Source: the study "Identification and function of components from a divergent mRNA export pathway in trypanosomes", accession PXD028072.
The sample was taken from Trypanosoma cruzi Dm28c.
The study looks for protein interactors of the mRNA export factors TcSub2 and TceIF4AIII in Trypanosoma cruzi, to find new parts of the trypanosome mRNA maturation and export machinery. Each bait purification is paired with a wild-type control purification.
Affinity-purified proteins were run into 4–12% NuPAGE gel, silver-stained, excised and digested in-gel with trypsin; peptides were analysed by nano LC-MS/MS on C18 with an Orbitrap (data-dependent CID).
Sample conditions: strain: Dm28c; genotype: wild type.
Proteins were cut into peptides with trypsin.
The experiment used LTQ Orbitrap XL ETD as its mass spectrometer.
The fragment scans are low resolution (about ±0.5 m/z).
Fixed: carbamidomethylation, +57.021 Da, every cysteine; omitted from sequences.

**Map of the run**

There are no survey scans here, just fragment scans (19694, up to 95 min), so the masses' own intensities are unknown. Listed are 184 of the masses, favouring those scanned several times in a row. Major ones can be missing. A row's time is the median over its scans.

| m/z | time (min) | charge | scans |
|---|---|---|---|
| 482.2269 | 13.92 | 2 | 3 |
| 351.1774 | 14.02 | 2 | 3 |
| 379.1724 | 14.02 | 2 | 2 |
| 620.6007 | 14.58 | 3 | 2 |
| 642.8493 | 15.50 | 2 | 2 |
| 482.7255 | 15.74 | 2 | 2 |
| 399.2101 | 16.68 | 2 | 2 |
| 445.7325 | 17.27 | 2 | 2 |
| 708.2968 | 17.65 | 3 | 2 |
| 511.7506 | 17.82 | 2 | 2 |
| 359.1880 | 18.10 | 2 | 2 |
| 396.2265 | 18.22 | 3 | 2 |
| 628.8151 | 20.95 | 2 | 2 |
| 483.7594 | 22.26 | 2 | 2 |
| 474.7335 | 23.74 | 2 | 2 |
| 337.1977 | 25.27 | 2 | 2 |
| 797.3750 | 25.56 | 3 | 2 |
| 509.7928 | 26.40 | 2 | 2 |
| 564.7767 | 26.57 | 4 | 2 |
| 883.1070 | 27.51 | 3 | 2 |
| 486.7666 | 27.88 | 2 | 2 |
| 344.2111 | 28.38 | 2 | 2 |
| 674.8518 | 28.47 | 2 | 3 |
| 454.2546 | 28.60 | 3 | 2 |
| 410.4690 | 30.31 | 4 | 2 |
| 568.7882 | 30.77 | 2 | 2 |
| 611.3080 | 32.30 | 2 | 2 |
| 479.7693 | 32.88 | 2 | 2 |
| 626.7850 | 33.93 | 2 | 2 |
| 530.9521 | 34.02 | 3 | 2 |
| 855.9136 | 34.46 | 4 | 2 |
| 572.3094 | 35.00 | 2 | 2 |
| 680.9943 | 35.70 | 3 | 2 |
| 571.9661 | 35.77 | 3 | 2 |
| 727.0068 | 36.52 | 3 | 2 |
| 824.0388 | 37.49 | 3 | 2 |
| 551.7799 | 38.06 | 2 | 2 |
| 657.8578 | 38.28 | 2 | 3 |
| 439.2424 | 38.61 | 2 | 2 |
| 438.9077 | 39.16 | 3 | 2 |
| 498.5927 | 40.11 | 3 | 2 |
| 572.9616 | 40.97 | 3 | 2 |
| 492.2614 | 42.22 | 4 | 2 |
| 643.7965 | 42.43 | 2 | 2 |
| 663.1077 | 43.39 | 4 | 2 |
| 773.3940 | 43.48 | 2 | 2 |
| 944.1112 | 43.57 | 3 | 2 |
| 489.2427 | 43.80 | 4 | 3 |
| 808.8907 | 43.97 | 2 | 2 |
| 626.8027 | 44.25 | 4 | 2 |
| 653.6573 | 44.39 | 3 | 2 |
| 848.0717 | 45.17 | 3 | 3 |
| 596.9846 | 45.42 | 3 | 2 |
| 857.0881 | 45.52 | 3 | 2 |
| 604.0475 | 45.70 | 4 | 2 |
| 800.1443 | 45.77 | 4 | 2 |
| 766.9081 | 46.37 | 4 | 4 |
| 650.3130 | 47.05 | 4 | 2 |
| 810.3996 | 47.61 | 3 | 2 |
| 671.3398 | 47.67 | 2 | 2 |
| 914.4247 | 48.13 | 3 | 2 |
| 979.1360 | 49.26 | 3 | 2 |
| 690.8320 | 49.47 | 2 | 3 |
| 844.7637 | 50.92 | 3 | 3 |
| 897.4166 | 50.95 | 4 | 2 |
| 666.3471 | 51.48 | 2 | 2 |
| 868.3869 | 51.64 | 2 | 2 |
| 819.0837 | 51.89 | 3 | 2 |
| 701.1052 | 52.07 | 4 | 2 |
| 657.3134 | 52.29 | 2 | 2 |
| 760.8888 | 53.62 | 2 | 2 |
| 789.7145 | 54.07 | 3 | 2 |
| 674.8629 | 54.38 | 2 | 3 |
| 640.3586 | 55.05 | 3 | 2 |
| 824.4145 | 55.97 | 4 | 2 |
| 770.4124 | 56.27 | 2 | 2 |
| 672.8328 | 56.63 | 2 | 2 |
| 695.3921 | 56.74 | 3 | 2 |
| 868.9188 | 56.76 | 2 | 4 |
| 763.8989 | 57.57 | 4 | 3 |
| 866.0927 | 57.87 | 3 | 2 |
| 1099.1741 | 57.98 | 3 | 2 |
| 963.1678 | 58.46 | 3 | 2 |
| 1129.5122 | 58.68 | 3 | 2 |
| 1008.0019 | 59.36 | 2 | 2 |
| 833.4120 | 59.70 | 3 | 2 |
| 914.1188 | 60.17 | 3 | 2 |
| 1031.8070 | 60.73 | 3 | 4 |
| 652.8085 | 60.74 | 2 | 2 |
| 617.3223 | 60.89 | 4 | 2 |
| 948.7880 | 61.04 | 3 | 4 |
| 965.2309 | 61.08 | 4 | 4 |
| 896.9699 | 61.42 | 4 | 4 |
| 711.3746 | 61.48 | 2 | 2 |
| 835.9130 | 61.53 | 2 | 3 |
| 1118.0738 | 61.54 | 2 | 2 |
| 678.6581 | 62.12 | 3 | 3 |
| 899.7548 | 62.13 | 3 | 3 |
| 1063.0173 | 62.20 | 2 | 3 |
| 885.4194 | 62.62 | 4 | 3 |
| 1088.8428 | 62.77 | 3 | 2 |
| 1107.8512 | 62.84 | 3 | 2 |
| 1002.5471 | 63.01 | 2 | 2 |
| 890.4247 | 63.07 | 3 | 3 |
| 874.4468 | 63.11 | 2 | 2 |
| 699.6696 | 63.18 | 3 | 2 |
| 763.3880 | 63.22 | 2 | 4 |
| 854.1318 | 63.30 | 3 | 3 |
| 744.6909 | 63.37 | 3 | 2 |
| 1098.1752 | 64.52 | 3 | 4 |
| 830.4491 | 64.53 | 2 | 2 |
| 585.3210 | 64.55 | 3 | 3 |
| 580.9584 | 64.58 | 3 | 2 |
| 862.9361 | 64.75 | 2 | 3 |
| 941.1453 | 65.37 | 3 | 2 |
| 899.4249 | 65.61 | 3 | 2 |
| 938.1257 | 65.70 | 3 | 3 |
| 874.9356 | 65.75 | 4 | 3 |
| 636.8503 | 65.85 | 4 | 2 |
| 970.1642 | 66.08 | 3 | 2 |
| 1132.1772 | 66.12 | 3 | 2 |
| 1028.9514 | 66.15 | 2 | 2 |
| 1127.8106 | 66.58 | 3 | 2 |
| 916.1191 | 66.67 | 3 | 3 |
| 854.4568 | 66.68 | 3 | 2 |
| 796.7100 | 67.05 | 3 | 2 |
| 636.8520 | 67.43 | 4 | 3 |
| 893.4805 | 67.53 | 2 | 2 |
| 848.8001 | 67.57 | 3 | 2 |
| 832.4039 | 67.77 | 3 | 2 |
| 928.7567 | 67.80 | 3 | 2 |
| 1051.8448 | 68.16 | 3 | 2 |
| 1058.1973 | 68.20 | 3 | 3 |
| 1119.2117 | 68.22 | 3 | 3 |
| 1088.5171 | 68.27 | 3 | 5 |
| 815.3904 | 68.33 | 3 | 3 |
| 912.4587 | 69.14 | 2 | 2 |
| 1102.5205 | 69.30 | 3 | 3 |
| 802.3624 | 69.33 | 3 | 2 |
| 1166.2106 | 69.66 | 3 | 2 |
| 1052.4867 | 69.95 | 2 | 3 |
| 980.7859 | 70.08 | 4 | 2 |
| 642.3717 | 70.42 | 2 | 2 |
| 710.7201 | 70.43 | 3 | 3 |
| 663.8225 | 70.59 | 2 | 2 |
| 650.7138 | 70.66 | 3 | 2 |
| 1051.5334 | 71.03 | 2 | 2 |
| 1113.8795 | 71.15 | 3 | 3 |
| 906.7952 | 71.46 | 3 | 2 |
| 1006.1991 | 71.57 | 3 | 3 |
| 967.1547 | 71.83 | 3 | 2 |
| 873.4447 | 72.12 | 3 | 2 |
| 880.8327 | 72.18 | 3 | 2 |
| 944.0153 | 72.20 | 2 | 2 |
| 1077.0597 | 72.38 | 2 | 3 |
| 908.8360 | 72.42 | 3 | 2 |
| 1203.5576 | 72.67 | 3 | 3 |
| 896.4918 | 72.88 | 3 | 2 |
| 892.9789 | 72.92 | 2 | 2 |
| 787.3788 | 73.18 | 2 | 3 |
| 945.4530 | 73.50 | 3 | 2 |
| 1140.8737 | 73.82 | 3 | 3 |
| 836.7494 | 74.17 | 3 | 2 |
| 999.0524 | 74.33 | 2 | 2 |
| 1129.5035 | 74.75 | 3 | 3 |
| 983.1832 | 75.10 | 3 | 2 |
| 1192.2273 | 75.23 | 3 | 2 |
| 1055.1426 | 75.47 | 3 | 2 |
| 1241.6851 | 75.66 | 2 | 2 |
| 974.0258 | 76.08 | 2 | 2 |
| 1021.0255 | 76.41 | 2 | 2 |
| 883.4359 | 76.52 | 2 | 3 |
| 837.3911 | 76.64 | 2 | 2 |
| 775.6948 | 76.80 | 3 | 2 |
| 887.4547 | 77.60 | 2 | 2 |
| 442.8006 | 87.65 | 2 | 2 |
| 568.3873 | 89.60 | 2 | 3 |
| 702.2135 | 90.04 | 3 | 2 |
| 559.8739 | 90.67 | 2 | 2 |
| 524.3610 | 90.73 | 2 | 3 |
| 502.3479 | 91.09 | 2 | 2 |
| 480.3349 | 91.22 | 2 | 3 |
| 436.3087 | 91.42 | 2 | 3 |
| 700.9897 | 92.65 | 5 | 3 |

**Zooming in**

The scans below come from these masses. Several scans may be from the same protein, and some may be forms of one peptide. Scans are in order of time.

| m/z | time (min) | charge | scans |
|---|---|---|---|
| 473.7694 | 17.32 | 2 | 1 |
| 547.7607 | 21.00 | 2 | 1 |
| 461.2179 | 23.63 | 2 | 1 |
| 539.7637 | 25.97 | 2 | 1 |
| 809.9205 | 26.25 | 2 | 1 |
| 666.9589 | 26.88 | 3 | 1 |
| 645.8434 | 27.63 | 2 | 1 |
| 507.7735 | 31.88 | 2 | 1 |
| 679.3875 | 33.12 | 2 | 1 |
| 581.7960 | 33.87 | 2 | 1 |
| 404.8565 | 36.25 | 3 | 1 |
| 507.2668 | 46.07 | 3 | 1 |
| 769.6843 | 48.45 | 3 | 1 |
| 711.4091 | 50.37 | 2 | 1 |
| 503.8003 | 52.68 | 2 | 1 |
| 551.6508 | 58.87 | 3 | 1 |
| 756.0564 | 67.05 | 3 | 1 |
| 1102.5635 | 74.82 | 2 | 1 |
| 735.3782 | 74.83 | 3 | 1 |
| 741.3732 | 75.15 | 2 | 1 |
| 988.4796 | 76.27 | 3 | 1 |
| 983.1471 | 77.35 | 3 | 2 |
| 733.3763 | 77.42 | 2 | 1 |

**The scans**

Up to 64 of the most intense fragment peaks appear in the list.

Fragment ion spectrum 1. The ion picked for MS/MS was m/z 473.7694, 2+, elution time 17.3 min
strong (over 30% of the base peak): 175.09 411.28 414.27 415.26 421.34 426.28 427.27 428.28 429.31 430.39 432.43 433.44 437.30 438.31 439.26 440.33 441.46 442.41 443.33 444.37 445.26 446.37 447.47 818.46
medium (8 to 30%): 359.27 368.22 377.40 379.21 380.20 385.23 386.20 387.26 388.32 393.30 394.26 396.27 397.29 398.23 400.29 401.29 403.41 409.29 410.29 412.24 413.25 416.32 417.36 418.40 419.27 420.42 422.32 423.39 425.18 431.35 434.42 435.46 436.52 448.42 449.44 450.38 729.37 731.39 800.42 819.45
Interpreted peaks:
388.32,y4
731.39,y8
818.46,y9 +S
729.37,b8
800.42,b9 +A
819.45,y9 13C
Candidate peptides: {"KSNASAAVAK": "fair, 70%"}
Protein: Nucleoporin (TCDM_01574, V5BYJ7), if the peptide is right

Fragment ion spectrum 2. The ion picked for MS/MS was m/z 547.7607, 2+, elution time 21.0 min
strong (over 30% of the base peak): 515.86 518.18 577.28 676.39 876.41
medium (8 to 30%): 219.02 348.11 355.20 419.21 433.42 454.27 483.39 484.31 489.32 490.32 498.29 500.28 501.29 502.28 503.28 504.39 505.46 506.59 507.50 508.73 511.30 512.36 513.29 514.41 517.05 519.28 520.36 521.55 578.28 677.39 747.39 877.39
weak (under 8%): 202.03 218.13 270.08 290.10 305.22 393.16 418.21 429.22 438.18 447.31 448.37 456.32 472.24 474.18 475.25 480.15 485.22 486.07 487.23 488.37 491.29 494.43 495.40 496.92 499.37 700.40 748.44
Interpreted peaks:
305.22,y3 +TGK
520.36,y5 +SQ
577.28,y6 +G
676.39,y7 +V
747.39,y8 +A
876.41,y9 +E
512.36,y10++ +M[+15.9949]
219.02,b2 +AM[+15.9949]
348.11,b3 +E
419.21,b4 +A
518.18,b5 +V
502.28,y5-H2O
500.28,b5-H2O
503.28,y5-NH3 or y10-H2O++
519.28,b5 13C
521.55,y5 13C
578.28,y6 13C
677.39,y7 13C
748.44,y8 13C
877.39,y9 13C
Candidate peptides: {"AM[+15.9949]EAVGSQTGK": "firm, 99%"}
Protein: Peptidyl-prolyl cis-trans isomerase (CYP A, Q9U664)

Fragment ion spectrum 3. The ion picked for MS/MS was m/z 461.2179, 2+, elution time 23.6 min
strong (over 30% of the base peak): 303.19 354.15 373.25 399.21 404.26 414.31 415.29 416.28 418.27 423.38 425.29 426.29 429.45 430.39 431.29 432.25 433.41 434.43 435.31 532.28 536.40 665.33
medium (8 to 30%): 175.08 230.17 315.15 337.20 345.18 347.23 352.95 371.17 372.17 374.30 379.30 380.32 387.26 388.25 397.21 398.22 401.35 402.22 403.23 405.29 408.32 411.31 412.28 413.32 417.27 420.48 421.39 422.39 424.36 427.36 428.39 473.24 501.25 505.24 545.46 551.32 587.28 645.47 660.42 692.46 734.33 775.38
Interpreted peaks: no assignments
Candidate peptides: no confident match

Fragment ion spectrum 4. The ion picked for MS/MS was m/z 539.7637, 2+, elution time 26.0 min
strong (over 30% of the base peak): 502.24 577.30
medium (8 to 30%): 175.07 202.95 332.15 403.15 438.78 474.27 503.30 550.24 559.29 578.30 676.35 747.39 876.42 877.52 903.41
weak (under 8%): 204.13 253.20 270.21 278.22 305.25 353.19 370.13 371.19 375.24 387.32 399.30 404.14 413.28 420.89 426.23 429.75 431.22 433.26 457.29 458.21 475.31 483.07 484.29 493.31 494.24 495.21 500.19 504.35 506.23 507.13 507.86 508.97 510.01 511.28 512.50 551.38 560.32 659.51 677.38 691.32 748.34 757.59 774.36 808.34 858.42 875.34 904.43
Against scan 2, the neutral mass is about 15.99 Da lighter. The peaks in common include scan 2's y3, y6, y7, y8 and y9. Shifted by that mass: scan 2's b2 to 202.95, b3 to 332.15, b4 to 403.15, b5 to 502.24.
Interpreted peaks:
204.13,y2 +GK
305.25,y3 +T
433.26,y4 +Q
577.30,y6 +GS
676.35,y7 +V
747.39,y8 +A
876.42,y9 +E
438.78,y9++
202.95,b2 +AM
332.15,b3 +E
403.15,b4 +A
502.24,b5 +V
559.29,b6 +G
774.36,b8 +SQ
875.34,b9 +T
484.29,b5-H2O
175.07,a2
375.24,a4
474.27,a5
404.14,b4 13C
578.30,y6 13C
677.38,y7 13C
748.34,y8 13C
877.52,y9 13C
Candidate peptides: {"AMEAVGSQTGK": "firm, 99%"}
Protein: Peptidyl-prolyl cis-trans isomerase (CYP A, Q9U664)

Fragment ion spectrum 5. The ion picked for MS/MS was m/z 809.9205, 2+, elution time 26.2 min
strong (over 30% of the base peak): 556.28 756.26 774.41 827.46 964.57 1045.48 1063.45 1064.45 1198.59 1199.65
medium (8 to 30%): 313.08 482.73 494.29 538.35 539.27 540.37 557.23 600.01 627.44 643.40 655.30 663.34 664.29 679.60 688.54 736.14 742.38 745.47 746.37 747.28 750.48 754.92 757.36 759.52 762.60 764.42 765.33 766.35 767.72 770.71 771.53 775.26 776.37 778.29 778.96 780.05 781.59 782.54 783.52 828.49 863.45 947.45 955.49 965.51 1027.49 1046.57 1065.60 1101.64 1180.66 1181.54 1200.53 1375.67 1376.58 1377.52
Interpreted peaks:
556.28,y5
756.26,y7 +TV
827.46,y8 +A
964.57,y9 +H
1101.64,y10 +H
1198.59,y11 +P
600.01,y11++
745.47,y13++ +YK
863.45,b7
1063.45,b9 +TV
1375.67,b12 +PTN
538.35,y5-H2O
1180.66,y11-H2O
774.41,b6-H2O
1045.48,b9-H2O
627.44,a5
764.42,a6
482.73,y9++ or b8++
655.30,b5 or y6
947.45,b8-NH3 or y9-NH3
557.23,y5 13C
757.36,y7 13C
828.49,y8 13C
965.51,y9 13C
1046.57,b9-H2O 13C
1064.45,b9 13C
1181.54,y11-H2O 13C
1199.65,y11 13C
1376.58,b12 13C
Candidate peptides: {"[+42.0106]-SYKPHHATVPTNPK": "firm, 99%"}
Protein: Peptidyl-prolyl cis-trans isomerase (CYP A, Q9U664)

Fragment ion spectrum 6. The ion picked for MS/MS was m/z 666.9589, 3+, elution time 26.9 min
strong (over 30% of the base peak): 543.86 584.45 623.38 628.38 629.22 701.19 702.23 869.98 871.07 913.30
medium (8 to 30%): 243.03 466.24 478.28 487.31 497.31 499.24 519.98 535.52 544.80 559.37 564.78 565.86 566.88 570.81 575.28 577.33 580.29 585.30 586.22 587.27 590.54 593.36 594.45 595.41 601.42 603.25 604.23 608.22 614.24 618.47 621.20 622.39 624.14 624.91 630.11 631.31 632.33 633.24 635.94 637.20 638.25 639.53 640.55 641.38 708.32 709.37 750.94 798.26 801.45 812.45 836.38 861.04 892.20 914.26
Interpreted peaks:
499.24,y4
628.38,y5 +E
543.86,y9++
601.42,y10++ +D
701.19,b6
798.26,b7 +P
913.30,b8 +D
564.78,b10++ +SQ
622.39,b11++ +D
750.94,b13++ +KE
801.45,b14++ +T
869.98,b15++ +H
623.38,b16+++ +E
702.23,b6 13C
914.26,b8 13C
Candidate peptides: {"DGEQRDPDSQDKETHEL": "firm, 99%"}
Protein: Flagellar attachment zone protein 1 conserved domain-containing protein (C4B63_24g197, A0A2V2VFP9)

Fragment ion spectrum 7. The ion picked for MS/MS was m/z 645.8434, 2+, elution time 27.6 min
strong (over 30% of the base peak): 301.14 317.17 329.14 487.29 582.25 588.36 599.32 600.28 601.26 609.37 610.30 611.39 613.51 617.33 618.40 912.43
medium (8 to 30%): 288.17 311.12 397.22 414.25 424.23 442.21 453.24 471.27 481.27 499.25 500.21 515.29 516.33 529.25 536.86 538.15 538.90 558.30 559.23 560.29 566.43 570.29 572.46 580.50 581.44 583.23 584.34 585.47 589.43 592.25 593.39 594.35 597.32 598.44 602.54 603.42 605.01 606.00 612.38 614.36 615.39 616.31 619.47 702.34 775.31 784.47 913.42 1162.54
Interpreted peaks:
487.29,y4
588.36,y5 +T
702.34,y6 +N
912.43,y8 +PL
1162.54,y10 +SY
582.25,y10++
570.29,y5-H2O
913.42,y8 13C
Candidate peptides: {"KSYPLNTPSQR": "good, 90%"}
Protein: Flagellar attachment zone protein 1 conserved domain-containing protein (C4B63_24g197, A0A2V2VFP9)

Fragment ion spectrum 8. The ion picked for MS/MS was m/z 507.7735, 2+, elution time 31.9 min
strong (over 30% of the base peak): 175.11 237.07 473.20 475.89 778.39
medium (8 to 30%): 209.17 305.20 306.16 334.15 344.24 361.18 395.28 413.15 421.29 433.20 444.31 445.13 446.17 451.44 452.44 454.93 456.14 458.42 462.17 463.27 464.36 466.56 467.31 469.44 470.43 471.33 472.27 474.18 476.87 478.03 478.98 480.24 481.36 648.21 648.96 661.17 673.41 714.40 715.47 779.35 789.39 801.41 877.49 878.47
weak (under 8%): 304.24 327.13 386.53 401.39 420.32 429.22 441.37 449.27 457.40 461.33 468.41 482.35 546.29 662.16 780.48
Interpreted peaks:
175.11,y1 +R
401.39,y3 +LL
778.39,y6 +TEM[+15.9949]
877.49,y7 +V
237.07,b2 +HV
467.31,b4 +TE
449.27,b4-H2O
209.17,a2
468.41,b4 13C
779.35,y6 13C
Candidate peptides: {"HVTEM[+15.9949]LLR": "firm, 98%"}
Protein: Flagellar attachment zone protein 1 conserved domain-containing protein (C4B63_24g197, A0A2V2VFP9)

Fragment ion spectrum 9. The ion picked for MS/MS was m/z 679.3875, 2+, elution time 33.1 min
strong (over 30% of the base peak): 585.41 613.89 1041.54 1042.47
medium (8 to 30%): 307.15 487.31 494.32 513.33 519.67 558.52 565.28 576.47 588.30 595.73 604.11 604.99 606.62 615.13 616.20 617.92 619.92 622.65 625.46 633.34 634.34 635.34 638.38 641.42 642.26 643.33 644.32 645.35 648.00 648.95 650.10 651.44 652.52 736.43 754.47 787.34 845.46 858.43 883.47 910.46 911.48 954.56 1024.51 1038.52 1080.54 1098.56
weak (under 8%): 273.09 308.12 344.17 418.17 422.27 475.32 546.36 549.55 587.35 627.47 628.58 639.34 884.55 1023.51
Interpreted peaks:
475.32,y5
604.11,y6 +E
845.46,y8 +KI
1041.54,y10 +PV
585.41,y11++ +K
513.33,b5
641.42,b6 +K
754.47,b7 +I
883.47,b8 +E
954.56,b9 +A
1098.56,b11 +SG
613.89,b12++ +Q
587.35,y6-NH3
736.43,b7-H2O
1080.54,b11-H2O
1024.51,b10-NH3 or y10-NH3
884.55,b8 13C
1042.47,y10 13C
Candidate peptides: {"TSKPVKIEASGQL": "firm, 99%"}
Protein: Peptidyl-prolyl cis-trans isomerase (CYP A, Q9U664)

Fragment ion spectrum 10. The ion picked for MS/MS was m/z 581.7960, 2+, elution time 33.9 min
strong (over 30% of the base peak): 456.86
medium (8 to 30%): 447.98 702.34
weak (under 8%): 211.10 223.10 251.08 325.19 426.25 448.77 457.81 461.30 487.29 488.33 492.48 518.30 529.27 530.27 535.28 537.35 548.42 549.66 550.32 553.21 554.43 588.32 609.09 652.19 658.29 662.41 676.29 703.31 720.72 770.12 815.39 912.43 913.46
Against scan 7, the neutral mass is about 128.09 Da lighter. The peaks in common include scan 7's y4, y5, y6 and y8.
Interpreted peaks:
487.29,y4
588.32,y5 +T
702.34,y6 +N
912.43,y8 +PL
456.86,y8++
676.29,b6
447.98,y8-H2O++
223.10,a2
488.33,y4 13C
703.31,y6 13C
913.46,y8 13C
Candidate peptides: {"SYPLNTPSQR": "firm, 99%"}
Protein: Flagellar attachment zone protein 1 conserved domain-containing protein (C4B63_24g197, A0A2V2VFP9)

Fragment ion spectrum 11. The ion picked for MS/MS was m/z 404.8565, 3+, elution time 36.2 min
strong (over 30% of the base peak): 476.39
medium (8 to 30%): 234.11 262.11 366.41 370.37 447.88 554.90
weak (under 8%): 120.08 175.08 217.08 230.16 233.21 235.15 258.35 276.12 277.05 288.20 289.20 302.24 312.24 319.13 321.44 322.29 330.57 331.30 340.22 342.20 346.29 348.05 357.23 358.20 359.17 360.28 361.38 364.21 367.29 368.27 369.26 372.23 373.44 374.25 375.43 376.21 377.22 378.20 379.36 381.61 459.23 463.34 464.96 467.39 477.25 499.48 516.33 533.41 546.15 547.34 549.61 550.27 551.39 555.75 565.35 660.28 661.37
Interpreted peaks:
175.08,y1 +R
312.24,y2 +H
660.28,y6
366.41,y7++ +A
447.88,y8++ +Y
476.39,y9++ +G
262.11,b2 +NF
319.13,b3 +G
234.11,a2
Candidate peptides: {"NFGYAGSGFHR": "firm, 99%"}
Protein: Peptidyl-prolyl cis-trans isomerase (CYP A, Q9U664)

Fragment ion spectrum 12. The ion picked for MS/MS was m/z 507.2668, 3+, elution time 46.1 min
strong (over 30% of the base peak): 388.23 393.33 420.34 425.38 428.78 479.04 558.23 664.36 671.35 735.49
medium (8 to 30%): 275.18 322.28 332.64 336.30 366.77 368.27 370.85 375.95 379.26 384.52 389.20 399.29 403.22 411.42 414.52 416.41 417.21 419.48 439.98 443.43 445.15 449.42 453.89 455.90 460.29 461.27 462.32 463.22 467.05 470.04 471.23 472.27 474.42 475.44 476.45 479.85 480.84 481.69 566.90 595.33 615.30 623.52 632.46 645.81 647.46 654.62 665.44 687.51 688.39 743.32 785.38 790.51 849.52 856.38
Interpreted peaks:
275.18,y2 +QK
388.23,y3 +L
664.36,y5 +YL
735.49,y6 +A
368.27,y6++
849.52,y7 +N
425.38,y7++
645.81,y11++
558.23,b5
671.35,b6 +I
336.30,b6++
785.38,b7 +N
393.33,b7++
856.38,b8 +A
428.78,b8++
566.90,b10++ +YL
623.52,b11++ +L
687.51,b12++ +Q
389.20,y3 13C
665.44,y5 13C
Candidate peptides: {"DNRGDINAYLLQK": "firm, 99%"}
Protein: Nucleoporin (TCDM_01574, V5BYJ7)

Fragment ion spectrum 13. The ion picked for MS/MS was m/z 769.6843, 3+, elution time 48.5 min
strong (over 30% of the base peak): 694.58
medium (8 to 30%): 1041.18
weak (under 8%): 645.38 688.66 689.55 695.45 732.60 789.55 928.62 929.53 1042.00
Interpreted peaks:
928.62,y17++
1041.18,y19++ +PQ
694.58,y19+++
Candidate peptides: {"IIPQFMCQGGDFTNHNGTGGR": "tentative, 60%"}
Protein: Peptidyl-prolyl cis-trans isomerase (CYP A, Q9U664), if the peptide is right

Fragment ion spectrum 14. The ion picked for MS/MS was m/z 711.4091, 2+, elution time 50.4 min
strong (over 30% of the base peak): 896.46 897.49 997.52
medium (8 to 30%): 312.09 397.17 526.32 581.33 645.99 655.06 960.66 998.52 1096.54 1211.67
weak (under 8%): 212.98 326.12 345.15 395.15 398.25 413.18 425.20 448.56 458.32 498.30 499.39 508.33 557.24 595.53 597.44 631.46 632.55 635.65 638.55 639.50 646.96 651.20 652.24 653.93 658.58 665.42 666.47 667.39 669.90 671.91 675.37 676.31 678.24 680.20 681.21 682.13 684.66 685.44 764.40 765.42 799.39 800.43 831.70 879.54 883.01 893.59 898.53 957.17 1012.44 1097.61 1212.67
Interpreted peaks:
345.15,y3 +VAR
458.32,y4 +I
557.24,y5 +V
685.44,y6 +Q
799.39,y7 +N
896.46,y8 +P
997.52,y9 +T
1096.54,y10 +V
1211.67,y11 +D
655.06,y12++ +P
326.12,b3 +LPD
425.20,b4 +V
526.32,b5 +T
667.39,y6-H2O
879.54,y8-NH3
645.99,y12-H2O++
508.33,b5-H2O
397.17,a4
498.30,a5
800.43,y7 13C
897.49,y8 13C
998.52,y9 13C
1097.61,y10 13C
1212.67,y11 13C
Candidate peptides: {"LPDVTPNQVIVAR": "firm, 99%"}
Protein: Flagellar radial spoke protein (TCDM_03024, V5B4W9)

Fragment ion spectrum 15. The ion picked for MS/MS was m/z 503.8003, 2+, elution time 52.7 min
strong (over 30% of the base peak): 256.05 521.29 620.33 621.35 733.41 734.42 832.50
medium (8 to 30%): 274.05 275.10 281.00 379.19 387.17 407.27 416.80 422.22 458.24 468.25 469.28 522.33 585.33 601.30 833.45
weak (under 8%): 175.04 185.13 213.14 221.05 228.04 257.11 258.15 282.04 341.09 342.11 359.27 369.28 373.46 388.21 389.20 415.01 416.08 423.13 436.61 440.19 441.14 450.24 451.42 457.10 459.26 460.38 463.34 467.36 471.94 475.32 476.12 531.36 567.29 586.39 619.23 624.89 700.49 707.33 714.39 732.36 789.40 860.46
Interpreted peaks:
275.10,y3 +GAK
422.22,y4 +F
521.29,y5 +V
620.33,y6 +V
733.41,y7 +L
832.50,y8 +V
416.80,y8++
175.04,b2 +SS
274.05,b3 +V
387.17,b4 +L
585.33,b6 +VV
732.36,b7 +F
789.40,b8 +G
860.46,b9 +A
256.05,b3-H2O
468.25,b5-H2O
567.29,b6-H2O
714.39,b7-H2O
359.27,a4
458.24,a5
388.21,b4 13C
423.13,y4 13C
469.28,b5-H2O 13C
522.33,y5 13C
586.39,b6 13C
621.35,y6 13C
734.42,y7 13C
833.45,y8 13C
Candidate peptides: {"SSVLVVFGAK": "firm, 99%"}
Protein: Flagellar attachment zone protein 1 conserved domain-containing protein (C4B63_24g197, A0A2V2VFP9)

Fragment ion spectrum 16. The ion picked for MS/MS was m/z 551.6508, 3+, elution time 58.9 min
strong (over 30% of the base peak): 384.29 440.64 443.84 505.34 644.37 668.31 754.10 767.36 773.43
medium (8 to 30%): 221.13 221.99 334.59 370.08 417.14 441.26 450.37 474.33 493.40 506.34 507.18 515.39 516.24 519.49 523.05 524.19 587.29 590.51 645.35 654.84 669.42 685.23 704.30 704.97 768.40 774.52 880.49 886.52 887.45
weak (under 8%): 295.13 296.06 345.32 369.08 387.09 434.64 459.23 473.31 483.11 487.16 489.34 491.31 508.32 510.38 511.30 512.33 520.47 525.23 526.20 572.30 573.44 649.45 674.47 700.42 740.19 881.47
Interpreted peaks:
345.32,y3 +VVK
474.33,y4 +E
587.29,y5 +I
644.37,y6 +G
773.43,y7 +E
886.52,y8 +L
443.84,y8++
493.40,y9++ +V
483.11,b4
668.31,b6 +GQ
334.59,b6++
767.36,b7 +V
384.29,b7++
880.49,b8 +L
440.64,b8++
505.34,b9++ +E
590.51,b11++ +GI
654.84,b12++ +E
704.30,b13++ +V
754.10,b14++ +V
645.35,y6 13C
669.42,b6 13C
768.40,b7 13C
774.52,y7 13C
881.47,b8 13C
887.45,y8 13C
Candidate peptides: {"HVVFGQVLEGIEVVK": "firm, 99%"}
Protein: Peptidyl-prolyl cis-trans isomerase (CYP A, Q9U664)

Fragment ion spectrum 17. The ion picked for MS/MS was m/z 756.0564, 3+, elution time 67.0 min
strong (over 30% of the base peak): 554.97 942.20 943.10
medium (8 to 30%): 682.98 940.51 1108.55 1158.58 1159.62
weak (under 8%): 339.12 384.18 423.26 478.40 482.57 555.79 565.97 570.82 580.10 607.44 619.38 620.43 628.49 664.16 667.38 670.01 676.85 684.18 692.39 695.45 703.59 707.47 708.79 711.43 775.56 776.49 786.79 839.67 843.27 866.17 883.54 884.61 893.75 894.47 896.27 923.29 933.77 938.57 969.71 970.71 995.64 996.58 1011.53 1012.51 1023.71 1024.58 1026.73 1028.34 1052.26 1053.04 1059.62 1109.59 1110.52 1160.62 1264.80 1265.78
Interpreted peaks:
940.51,y8
1011.53,y9 +A
1108.55,y10 +P
554.97,y10++
1264.80,y12 +GV
893.75,y17++
942.20,y18++ +P
1023.71,y19++ +Y
1052.26,y20++ +G
384.18,b3 +YGY
1158.58,b11
580.10,b11++
664.16,b13++ +PA
619.38,b12-H2O++
1012.51,y9 13C
1109.59,y10 13C
1159.62,b11 13C
1265.78,y12 13C
Candidate peptides: {"YGYPTLAHVGVPAGFEALFEK": "firm, 99%"}
Protein: Flagellar attachment zone protein 1 conserved domain-containing protein (C4B63_24g197, A0A2V2VFP9)

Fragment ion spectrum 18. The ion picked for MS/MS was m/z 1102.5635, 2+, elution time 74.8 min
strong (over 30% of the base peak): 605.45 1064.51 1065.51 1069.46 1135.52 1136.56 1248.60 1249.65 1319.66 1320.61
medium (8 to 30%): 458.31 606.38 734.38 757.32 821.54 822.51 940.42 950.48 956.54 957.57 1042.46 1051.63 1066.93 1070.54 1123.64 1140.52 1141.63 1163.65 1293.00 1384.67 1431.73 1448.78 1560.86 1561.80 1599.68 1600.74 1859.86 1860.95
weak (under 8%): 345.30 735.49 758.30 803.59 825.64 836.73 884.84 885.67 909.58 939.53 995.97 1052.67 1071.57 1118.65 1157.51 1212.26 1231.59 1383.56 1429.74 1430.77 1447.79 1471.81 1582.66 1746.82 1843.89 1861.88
Interpreted peaks:
345.30,y3 +GLR
458.31,y4 +L
605.45,y5 +F
734.38,y6 +E
821.54,y7 +S
950.48,y8 +E
1064.51,y9 +N
1135.52,y10 +A
1248.60,y11 +L
1319.66,y12 +A
1447.79,y13 +Q
1560.86,y14 +L
909.58,y16++ +EQ
995.97,y18++ +TA
757.32,b7
956.54,b9 +QA
1069.46,b10 +L
1140.52,b11 +A
1383.56,b13 +NE
1599.68,b15 +SE
1746.82,b16 +F
1859.86,b17 +L
1118.65,y10-NH3
1231.59,y11-NH3
1429.74,y13-H2O
939.53,b9-NH3
1051.63,b10-H2O
1582.66,b15-NH3
606.38,y5 13C
735.49,y6 13C
758.30,b7 13C
957.57,b9 13C
1052.67,b10-H2O 13C
1065.51,y9 13C
1070.54,b10 13C
1136.56,y10 13C
1141.63,b11 13C
1249.65,y11 13C
1320.61,y12 13C
1600.74,b15 13C
Candidate peptides: {"DVTAEQLQALANESEFLGLR": "firm, 99%"}
Protein: Flagellar attachment zone protein 1 conserved domain-containing protein (C4B63_24g197, A0A2V2VFP9)

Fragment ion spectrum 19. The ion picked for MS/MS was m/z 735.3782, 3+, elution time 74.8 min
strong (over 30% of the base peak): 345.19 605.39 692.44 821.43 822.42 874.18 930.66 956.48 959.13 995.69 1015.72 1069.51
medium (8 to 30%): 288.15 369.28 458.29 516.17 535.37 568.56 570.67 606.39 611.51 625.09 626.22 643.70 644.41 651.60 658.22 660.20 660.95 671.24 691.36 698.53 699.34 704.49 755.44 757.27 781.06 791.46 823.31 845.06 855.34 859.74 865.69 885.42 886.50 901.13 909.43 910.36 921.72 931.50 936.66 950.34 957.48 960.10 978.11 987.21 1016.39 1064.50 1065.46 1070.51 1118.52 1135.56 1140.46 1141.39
Same neutral mass as scan 18, in a different charge state and at about the same time. The peaks in common include scan 18's y3, y4, y5, y7, y9, y10, y16++ and y18++.
Interpreted peaks:
288.15,y2 +LR
345.19,y3 +G
458.29,y4 +L
605.39,y5 +F
821.43,y7 +SE
1064.50,y9 +NE
1135.56,y10 +A
568.56,y10++
625.09,y11++ +L
781.06,y14++ +LQA
845.06,y15++ +Q
909.43,y16++ +E
995.69,y18++ +TA
516.17,b5
644.41,b6 +Q
757.27,b7 +L
885.42,b8 +Q
956.48,b9 +A
1069.51,b10 +L
535.37,b10++
692.44,b13++ +ANE
874.18,b16++ +SEF
930.66,b17++ +L
959.13,b18++ +G
1015.72,b19++ +L
1118.52,y10-NH3
791.46,b15-H2O++
606.39,y5 13C
822.42,y7 13C
886.50,b8 13C
957.48,b9 13C
1065.46,y9 13C
1070.51,b10 13C
Candidate peptides: {"DVTAEQLQALANESEFLGLR": "firm, 99%"}
Protein: Flagellar attachment zone protein 1 conserved domain-containing protein (C4B63_24g197, A0A2V2VFP9)

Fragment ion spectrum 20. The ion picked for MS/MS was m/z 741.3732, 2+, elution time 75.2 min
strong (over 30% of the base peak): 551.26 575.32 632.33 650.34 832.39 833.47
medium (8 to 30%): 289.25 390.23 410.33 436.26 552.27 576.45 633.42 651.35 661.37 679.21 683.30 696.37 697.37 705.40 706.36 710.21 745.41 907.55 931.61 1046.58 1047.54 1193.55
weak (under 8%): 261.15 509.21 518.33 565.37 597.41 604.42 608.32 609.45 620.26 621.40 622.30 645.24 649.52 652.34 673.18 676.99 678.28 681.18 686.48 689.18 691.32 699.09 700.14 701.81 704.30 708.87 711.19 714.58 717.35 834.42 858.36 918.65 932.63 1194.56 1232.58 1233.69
Interpreted peaks:
390.23,y4
518.33,y5 +Q
575.32,y6 +G
632.33,y7 +G
745.41,y8 +I
832.39,y9 +S
931.61,y10 +V
1046.58,y11 +D
1193.55,y12 +F
597.41,y12++
289.25,b2 +[+42.0106]-VF
436.26,b3 +F
551.26,b4 +D
650.34,b5 +V
907.55,b8 +SIG
1232.58,b12-H2O
261.15,a2
622.30,a5
552.27,b4 13C
576.45,y6 13C
633.42,y7 13C
651.35,b5 13C
833.47,y9 13C
932.63,y10 13C
1047.54,y11 13C
1194.56,y12 13C
Candidate peptides: {"[+42.0106]-VFFDVSIGGQSAGR": "good, 85%"}
Protein: Peptidyl-prolyl cis-trans isomerase (CYP A, Q9U664)

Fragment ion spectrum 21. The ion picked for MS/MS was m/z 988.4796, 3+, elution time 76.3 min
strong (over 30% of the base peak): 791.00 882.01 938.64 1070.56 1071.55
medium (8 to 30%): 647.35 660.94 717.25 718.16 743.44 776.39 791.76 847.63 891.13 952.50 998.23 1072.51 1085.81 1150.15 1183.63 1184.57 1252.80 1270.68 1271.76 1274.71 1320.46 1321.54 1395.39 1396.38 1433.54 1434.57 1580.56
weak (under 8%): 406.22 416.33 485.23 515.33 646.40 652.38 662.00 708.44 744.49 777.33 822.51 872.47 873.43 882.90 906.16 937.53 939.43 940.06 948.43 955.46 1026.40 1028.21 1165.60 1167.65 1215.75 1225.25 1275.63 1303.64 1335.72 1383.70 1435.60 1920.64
Interpreted peaks:
416.33,y3 +QLR
515.33,y4 +V
743.44,y6 +EV
872.47,y7 +E
485.23,y8++ +P
1070.56,y9 +T
1183.63,y10 +L
1270.68,y11 +S
1383.70,y12 +L
822.51,y14++ +LF
1215.75,y21++
406.22,b3 +M[+15.9949]EE
647.35,b5 +QL
776.39,b6 +E
1320.46,b11
660.94,b11++
1433.54,b12 +L
717.25,b12++
1580.56,b13 +F
791.00,b13++
847.63,b14++ +L
891.13,b15++ +S
998.23,b17++ +LT
1225.25,b21++
1274.71,b22++ +V
1395.39,b24++ +QL
952.50,y8-NH3
1165.60,y10-H2O
906.16,y16-H2O++
1028.21,y18-H2O++
1150.15,y20-H2O++
873.43,b7-H2O
708.44,b12-H2O++
882.01,b15-H2O++
938.64,b16-H2O++
744.49,y6 13C
777.33,b6 13C
1071.55,y9 13C
1184.57,y10 13C
1271.76,y11 13C
1321.54,b11 13C
1434.57,b12 13C
Candidate peptides: {"M[+15.9949]EEQLEDDENALFLSLTPEEVVQLR": "firm, 99%"}
Protein: Flagellar attachment zone protein 1 conserved domain-containing protein (C4B63_24g197, A0A2V2VFP9)

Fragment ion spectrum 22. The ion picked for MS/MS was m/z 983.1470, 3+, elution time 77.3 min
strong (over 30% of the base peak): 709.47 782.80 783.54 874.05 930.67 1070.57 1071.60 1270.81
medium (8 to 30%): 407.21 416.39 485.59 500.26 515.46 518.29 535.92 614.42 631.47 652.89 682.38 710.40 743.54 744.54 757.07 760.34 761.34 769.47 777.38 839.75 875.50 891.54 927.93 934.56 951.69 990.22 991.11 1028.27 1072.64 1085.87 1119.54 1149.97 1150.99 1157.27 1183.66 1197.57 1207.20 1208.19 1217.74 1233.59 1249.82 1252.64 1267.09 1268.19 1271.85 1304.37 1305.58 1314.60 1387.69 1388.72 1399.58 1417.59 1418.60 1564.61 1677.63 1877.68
Relative to scan 21, the neutral mass is about 16.00 Da lighter. Recurring here: scan 21's y3, y4, y6, y8++, y9, y10 and y11. Moved by the same mass, divided by the ion's charge: that scan's b5 to 631.47, b6 to 760.34, b11 to 1304.37, b12 to 1417.59, b12++ to 709.47.
Interpreted peaks:
416.39,y3 +QLR
515.46,y4 +V
614.42,y5 +V
743.54,y6 +E
485.59,y8++ +PE
1070.57,y9 +T
535.92,y9++
1183.66,y10 +L
1270.81,y11 +S
518.29,b4
631.47,b5 +L
760.34,b6 +E
875.50,b7 +D
1119.54,b9 +DE
1233.59,b10 +N
1304.37,b11 +A
1417.59,b12 +L
709.47,b12++
1564.61,b13 +F
782.80,b13++
1677.63,b14 +L
839.75,b14++
990.22,b17++ +SLT
1267.09,b22++
757.07,y13-H2O++
1028.27,y18-H2O++
500.26,b4-H2O
874.05,b15-H2O++
930.67,b16-H2O++
761.34,b6 13C
1071.60,y9 13C
1271.85,y11 13C
1418.60,b12 13C
Candidate peptides: {"MEEQLEDDENALFLSLTPEEVVQLR": "firm, 99%"}
Protein: Flagellar attachment zone protein 1 conserved domain-containing protein (C4B63_24g197, A0A2V2VFP9)

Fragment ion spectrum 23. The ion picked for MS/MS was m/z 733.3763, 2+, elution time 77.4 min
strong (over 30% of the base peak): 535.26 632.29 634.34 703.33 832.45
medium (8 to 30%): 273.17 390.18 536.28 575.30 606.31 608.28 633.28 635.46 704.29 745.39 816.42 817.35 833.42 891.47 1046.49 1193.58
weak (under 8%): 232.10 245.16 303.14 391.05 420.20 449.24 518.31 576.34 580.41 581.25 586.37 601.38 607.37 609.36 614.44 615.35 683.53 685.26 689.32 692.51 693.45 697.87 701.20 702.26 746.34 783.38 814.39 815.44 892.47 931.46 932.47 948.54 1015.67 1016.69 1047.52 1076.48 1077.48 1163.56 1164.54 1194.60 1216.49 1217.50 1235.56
Relative to scan 20, the neutral mass is about 15.99 Da lighter. The peaks in common include scan 20's y5, y6, y7, y8, y9, y10, y11 and y12. Moved by the same mass: scan 20's b2 to 273.17, b3 to 420.20, b4 to 535.26, b5 to 634.34, b8 to 891.47.
Interpreted peaks:
232.10,y2 +GR
303.14,y3 +A
390.18,y4 +S
518.31,y5 +Q
575.30,y6 +G
632.29,y7 +G
745.39,y8 +I
832.45,y9 +S
931.46,y10 +V
1046.49,y11 +D
1193.58,y12 +F
273.17,b2 +[+26.0157]-VF
420.20,b3 +F
535.26,b4 +D
634.34,b5 +V
891.47,b8 +SIG
948.54,b9 +G
1076.48,b10 +Q
1163.56,b11 +S
814.39,y9-H2O
815.44,y9-NH3
703.33,b6-H2O
816.42,b7-H2O
245.16,a2
606.31,a5
693.45,a6
391.05,y4 13C
536.28,b4 13C
576.34,y6 13C
633.28,y7 13C
635.46,b5 13C
704.29,b6-H2O 13C
746.34,y8 13C
817.35,b7-H2O 13C
833.42,y9 13C
892.47,b8 13C
932.47,y10 13C
1047.52,y11 13C
1077.48,b10 13C
1164.54,b11 13C
1194.60,y12 13C
Candidate peptides: {"[+26.0157]-VFFDVSIGGQSAGR": "good, 90%"}
Protein: Peptidyl-prolyl cis-trans isomerase (CYP A, Q9U664)

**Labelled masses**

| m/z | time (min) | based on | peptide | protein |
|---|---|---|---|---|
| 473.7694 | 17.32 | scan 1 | KSNASAAVAK (uncertain) | Nucleoporin (V5BYJ7), if the peptide is right |
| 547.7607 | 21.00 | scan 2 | AM[+15.9949]EAVGSQTGK | CYP A |
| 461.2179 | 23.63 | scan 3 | not assigned | - |
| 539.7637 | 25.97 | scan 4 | AMEAVGSQTGK | CYP A |
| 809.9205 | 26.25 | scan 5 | [+42.0106]-SYKPHHATVPTNPK | CYP A |
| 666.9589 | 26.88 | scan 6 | DGEQRDPDSQDKETHEL | Flagellar attachment zone protein 1 conserved domain-containing protein (A0A2V2VFP9) |
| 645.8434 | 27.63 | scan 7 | KSYPLNTPSQR | Flagellar attachment zone protein 1 conserved domain-containing protein (A0A2V2VFP9) |
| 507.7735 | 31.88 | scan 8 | HVTEM[+15.9949]LLR | Flagellar attachment zone protein 1 conserved domain-containing protein (A0A2V2VFP9) |
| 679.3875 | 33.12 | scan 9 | TSKPVKIEASGQL | CYP A |
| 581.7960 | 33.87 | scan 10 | SYPLNTPSQR | Flagellar attachment zone protein 1 conserved domain-containing protein (A0A2V2VFP9) |
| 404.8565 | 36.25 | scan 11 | NFGYAGSGFHR | CYP A |
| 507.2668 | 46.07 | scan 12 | DNRGDINAYLLQK | Nucleoporin (V5BYJ7) |
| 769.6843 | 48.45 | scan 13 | IIPQFMCQGGDFTNHNGTGGR (uncertain) | CYP A, if the peptide is right |
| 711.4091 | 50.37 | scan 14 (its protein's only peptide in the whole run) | LPDVTPNQVIVAR | Flagellar radial spoke protein (V5B4W9) (rests on one peptide) |
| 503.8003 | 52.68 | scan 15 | SSVLVVFGAK | Flagellar attachment zone protein 1 conserved domain-containing protein (A0A2V2VFP9) |
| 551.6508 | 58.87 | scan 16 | HVVFGQVLEGIEVVK | CYP A |
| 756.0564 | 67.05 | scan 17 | YGYPTLAHVGVPAGFEALFEK | Flagellar attachment zone protein 1 conserved domain-containing protein (A0A2V2VFP9) |
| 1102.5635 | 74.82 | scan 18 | DVTAEQLQALANESEFLGLR | Flagellar attachment zone protein 1 conserved domain-containing protein (A0A2V2VFP9) |
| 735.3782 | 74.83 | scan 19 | DVTAEQLQALANESEFLGLR | Flagellar attachment zone protein 1 conserved domain-containing protein (A0A2V2VFP9) |
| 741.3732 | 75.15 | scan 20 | [+42.0106]-VFFDVSIGGQSAGR | CYP A |
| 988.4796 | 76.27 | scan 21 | M[+15.9949]EEQLEDDENALFLSLTPEEVVQLR | Flagellar attachment zone protein 1 conserved domain-containing protein (A0A2V2VFP9) |
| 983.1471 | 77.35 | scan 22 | MEEQLEDDENALFLSLTPEEVVQLR | Flagellar attachment zone protein 1 conserved domain-containing protein (A0A2V2VFP9) |
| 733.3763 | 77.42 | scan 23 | [+26.0157]-VFFDVSIGGQSAGR | CYP A |

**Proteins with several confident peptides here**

- Scans 2, 4, 5, 9, 11, 16, 20 and 23: 6 peptides of Peptidyl-prolyl cis-trans isomerase (CYP A, Q9U664). These scans cover residues 2-29, 55-65 and 139-177 of its 177 residues. Scan 13 may belong here too.
- Scans 6, 7, 8, 10, 15, 17, 18, 19, 21 and 22: 8 peptides of Flagellar attachment zone protein 1 conserved domain-containing protein (C4B63_24g197, A0A2V2VFP9). These scans cover residues 342-384, 547-566, 576-586, 647-667 and 779-795 of its 795 residues.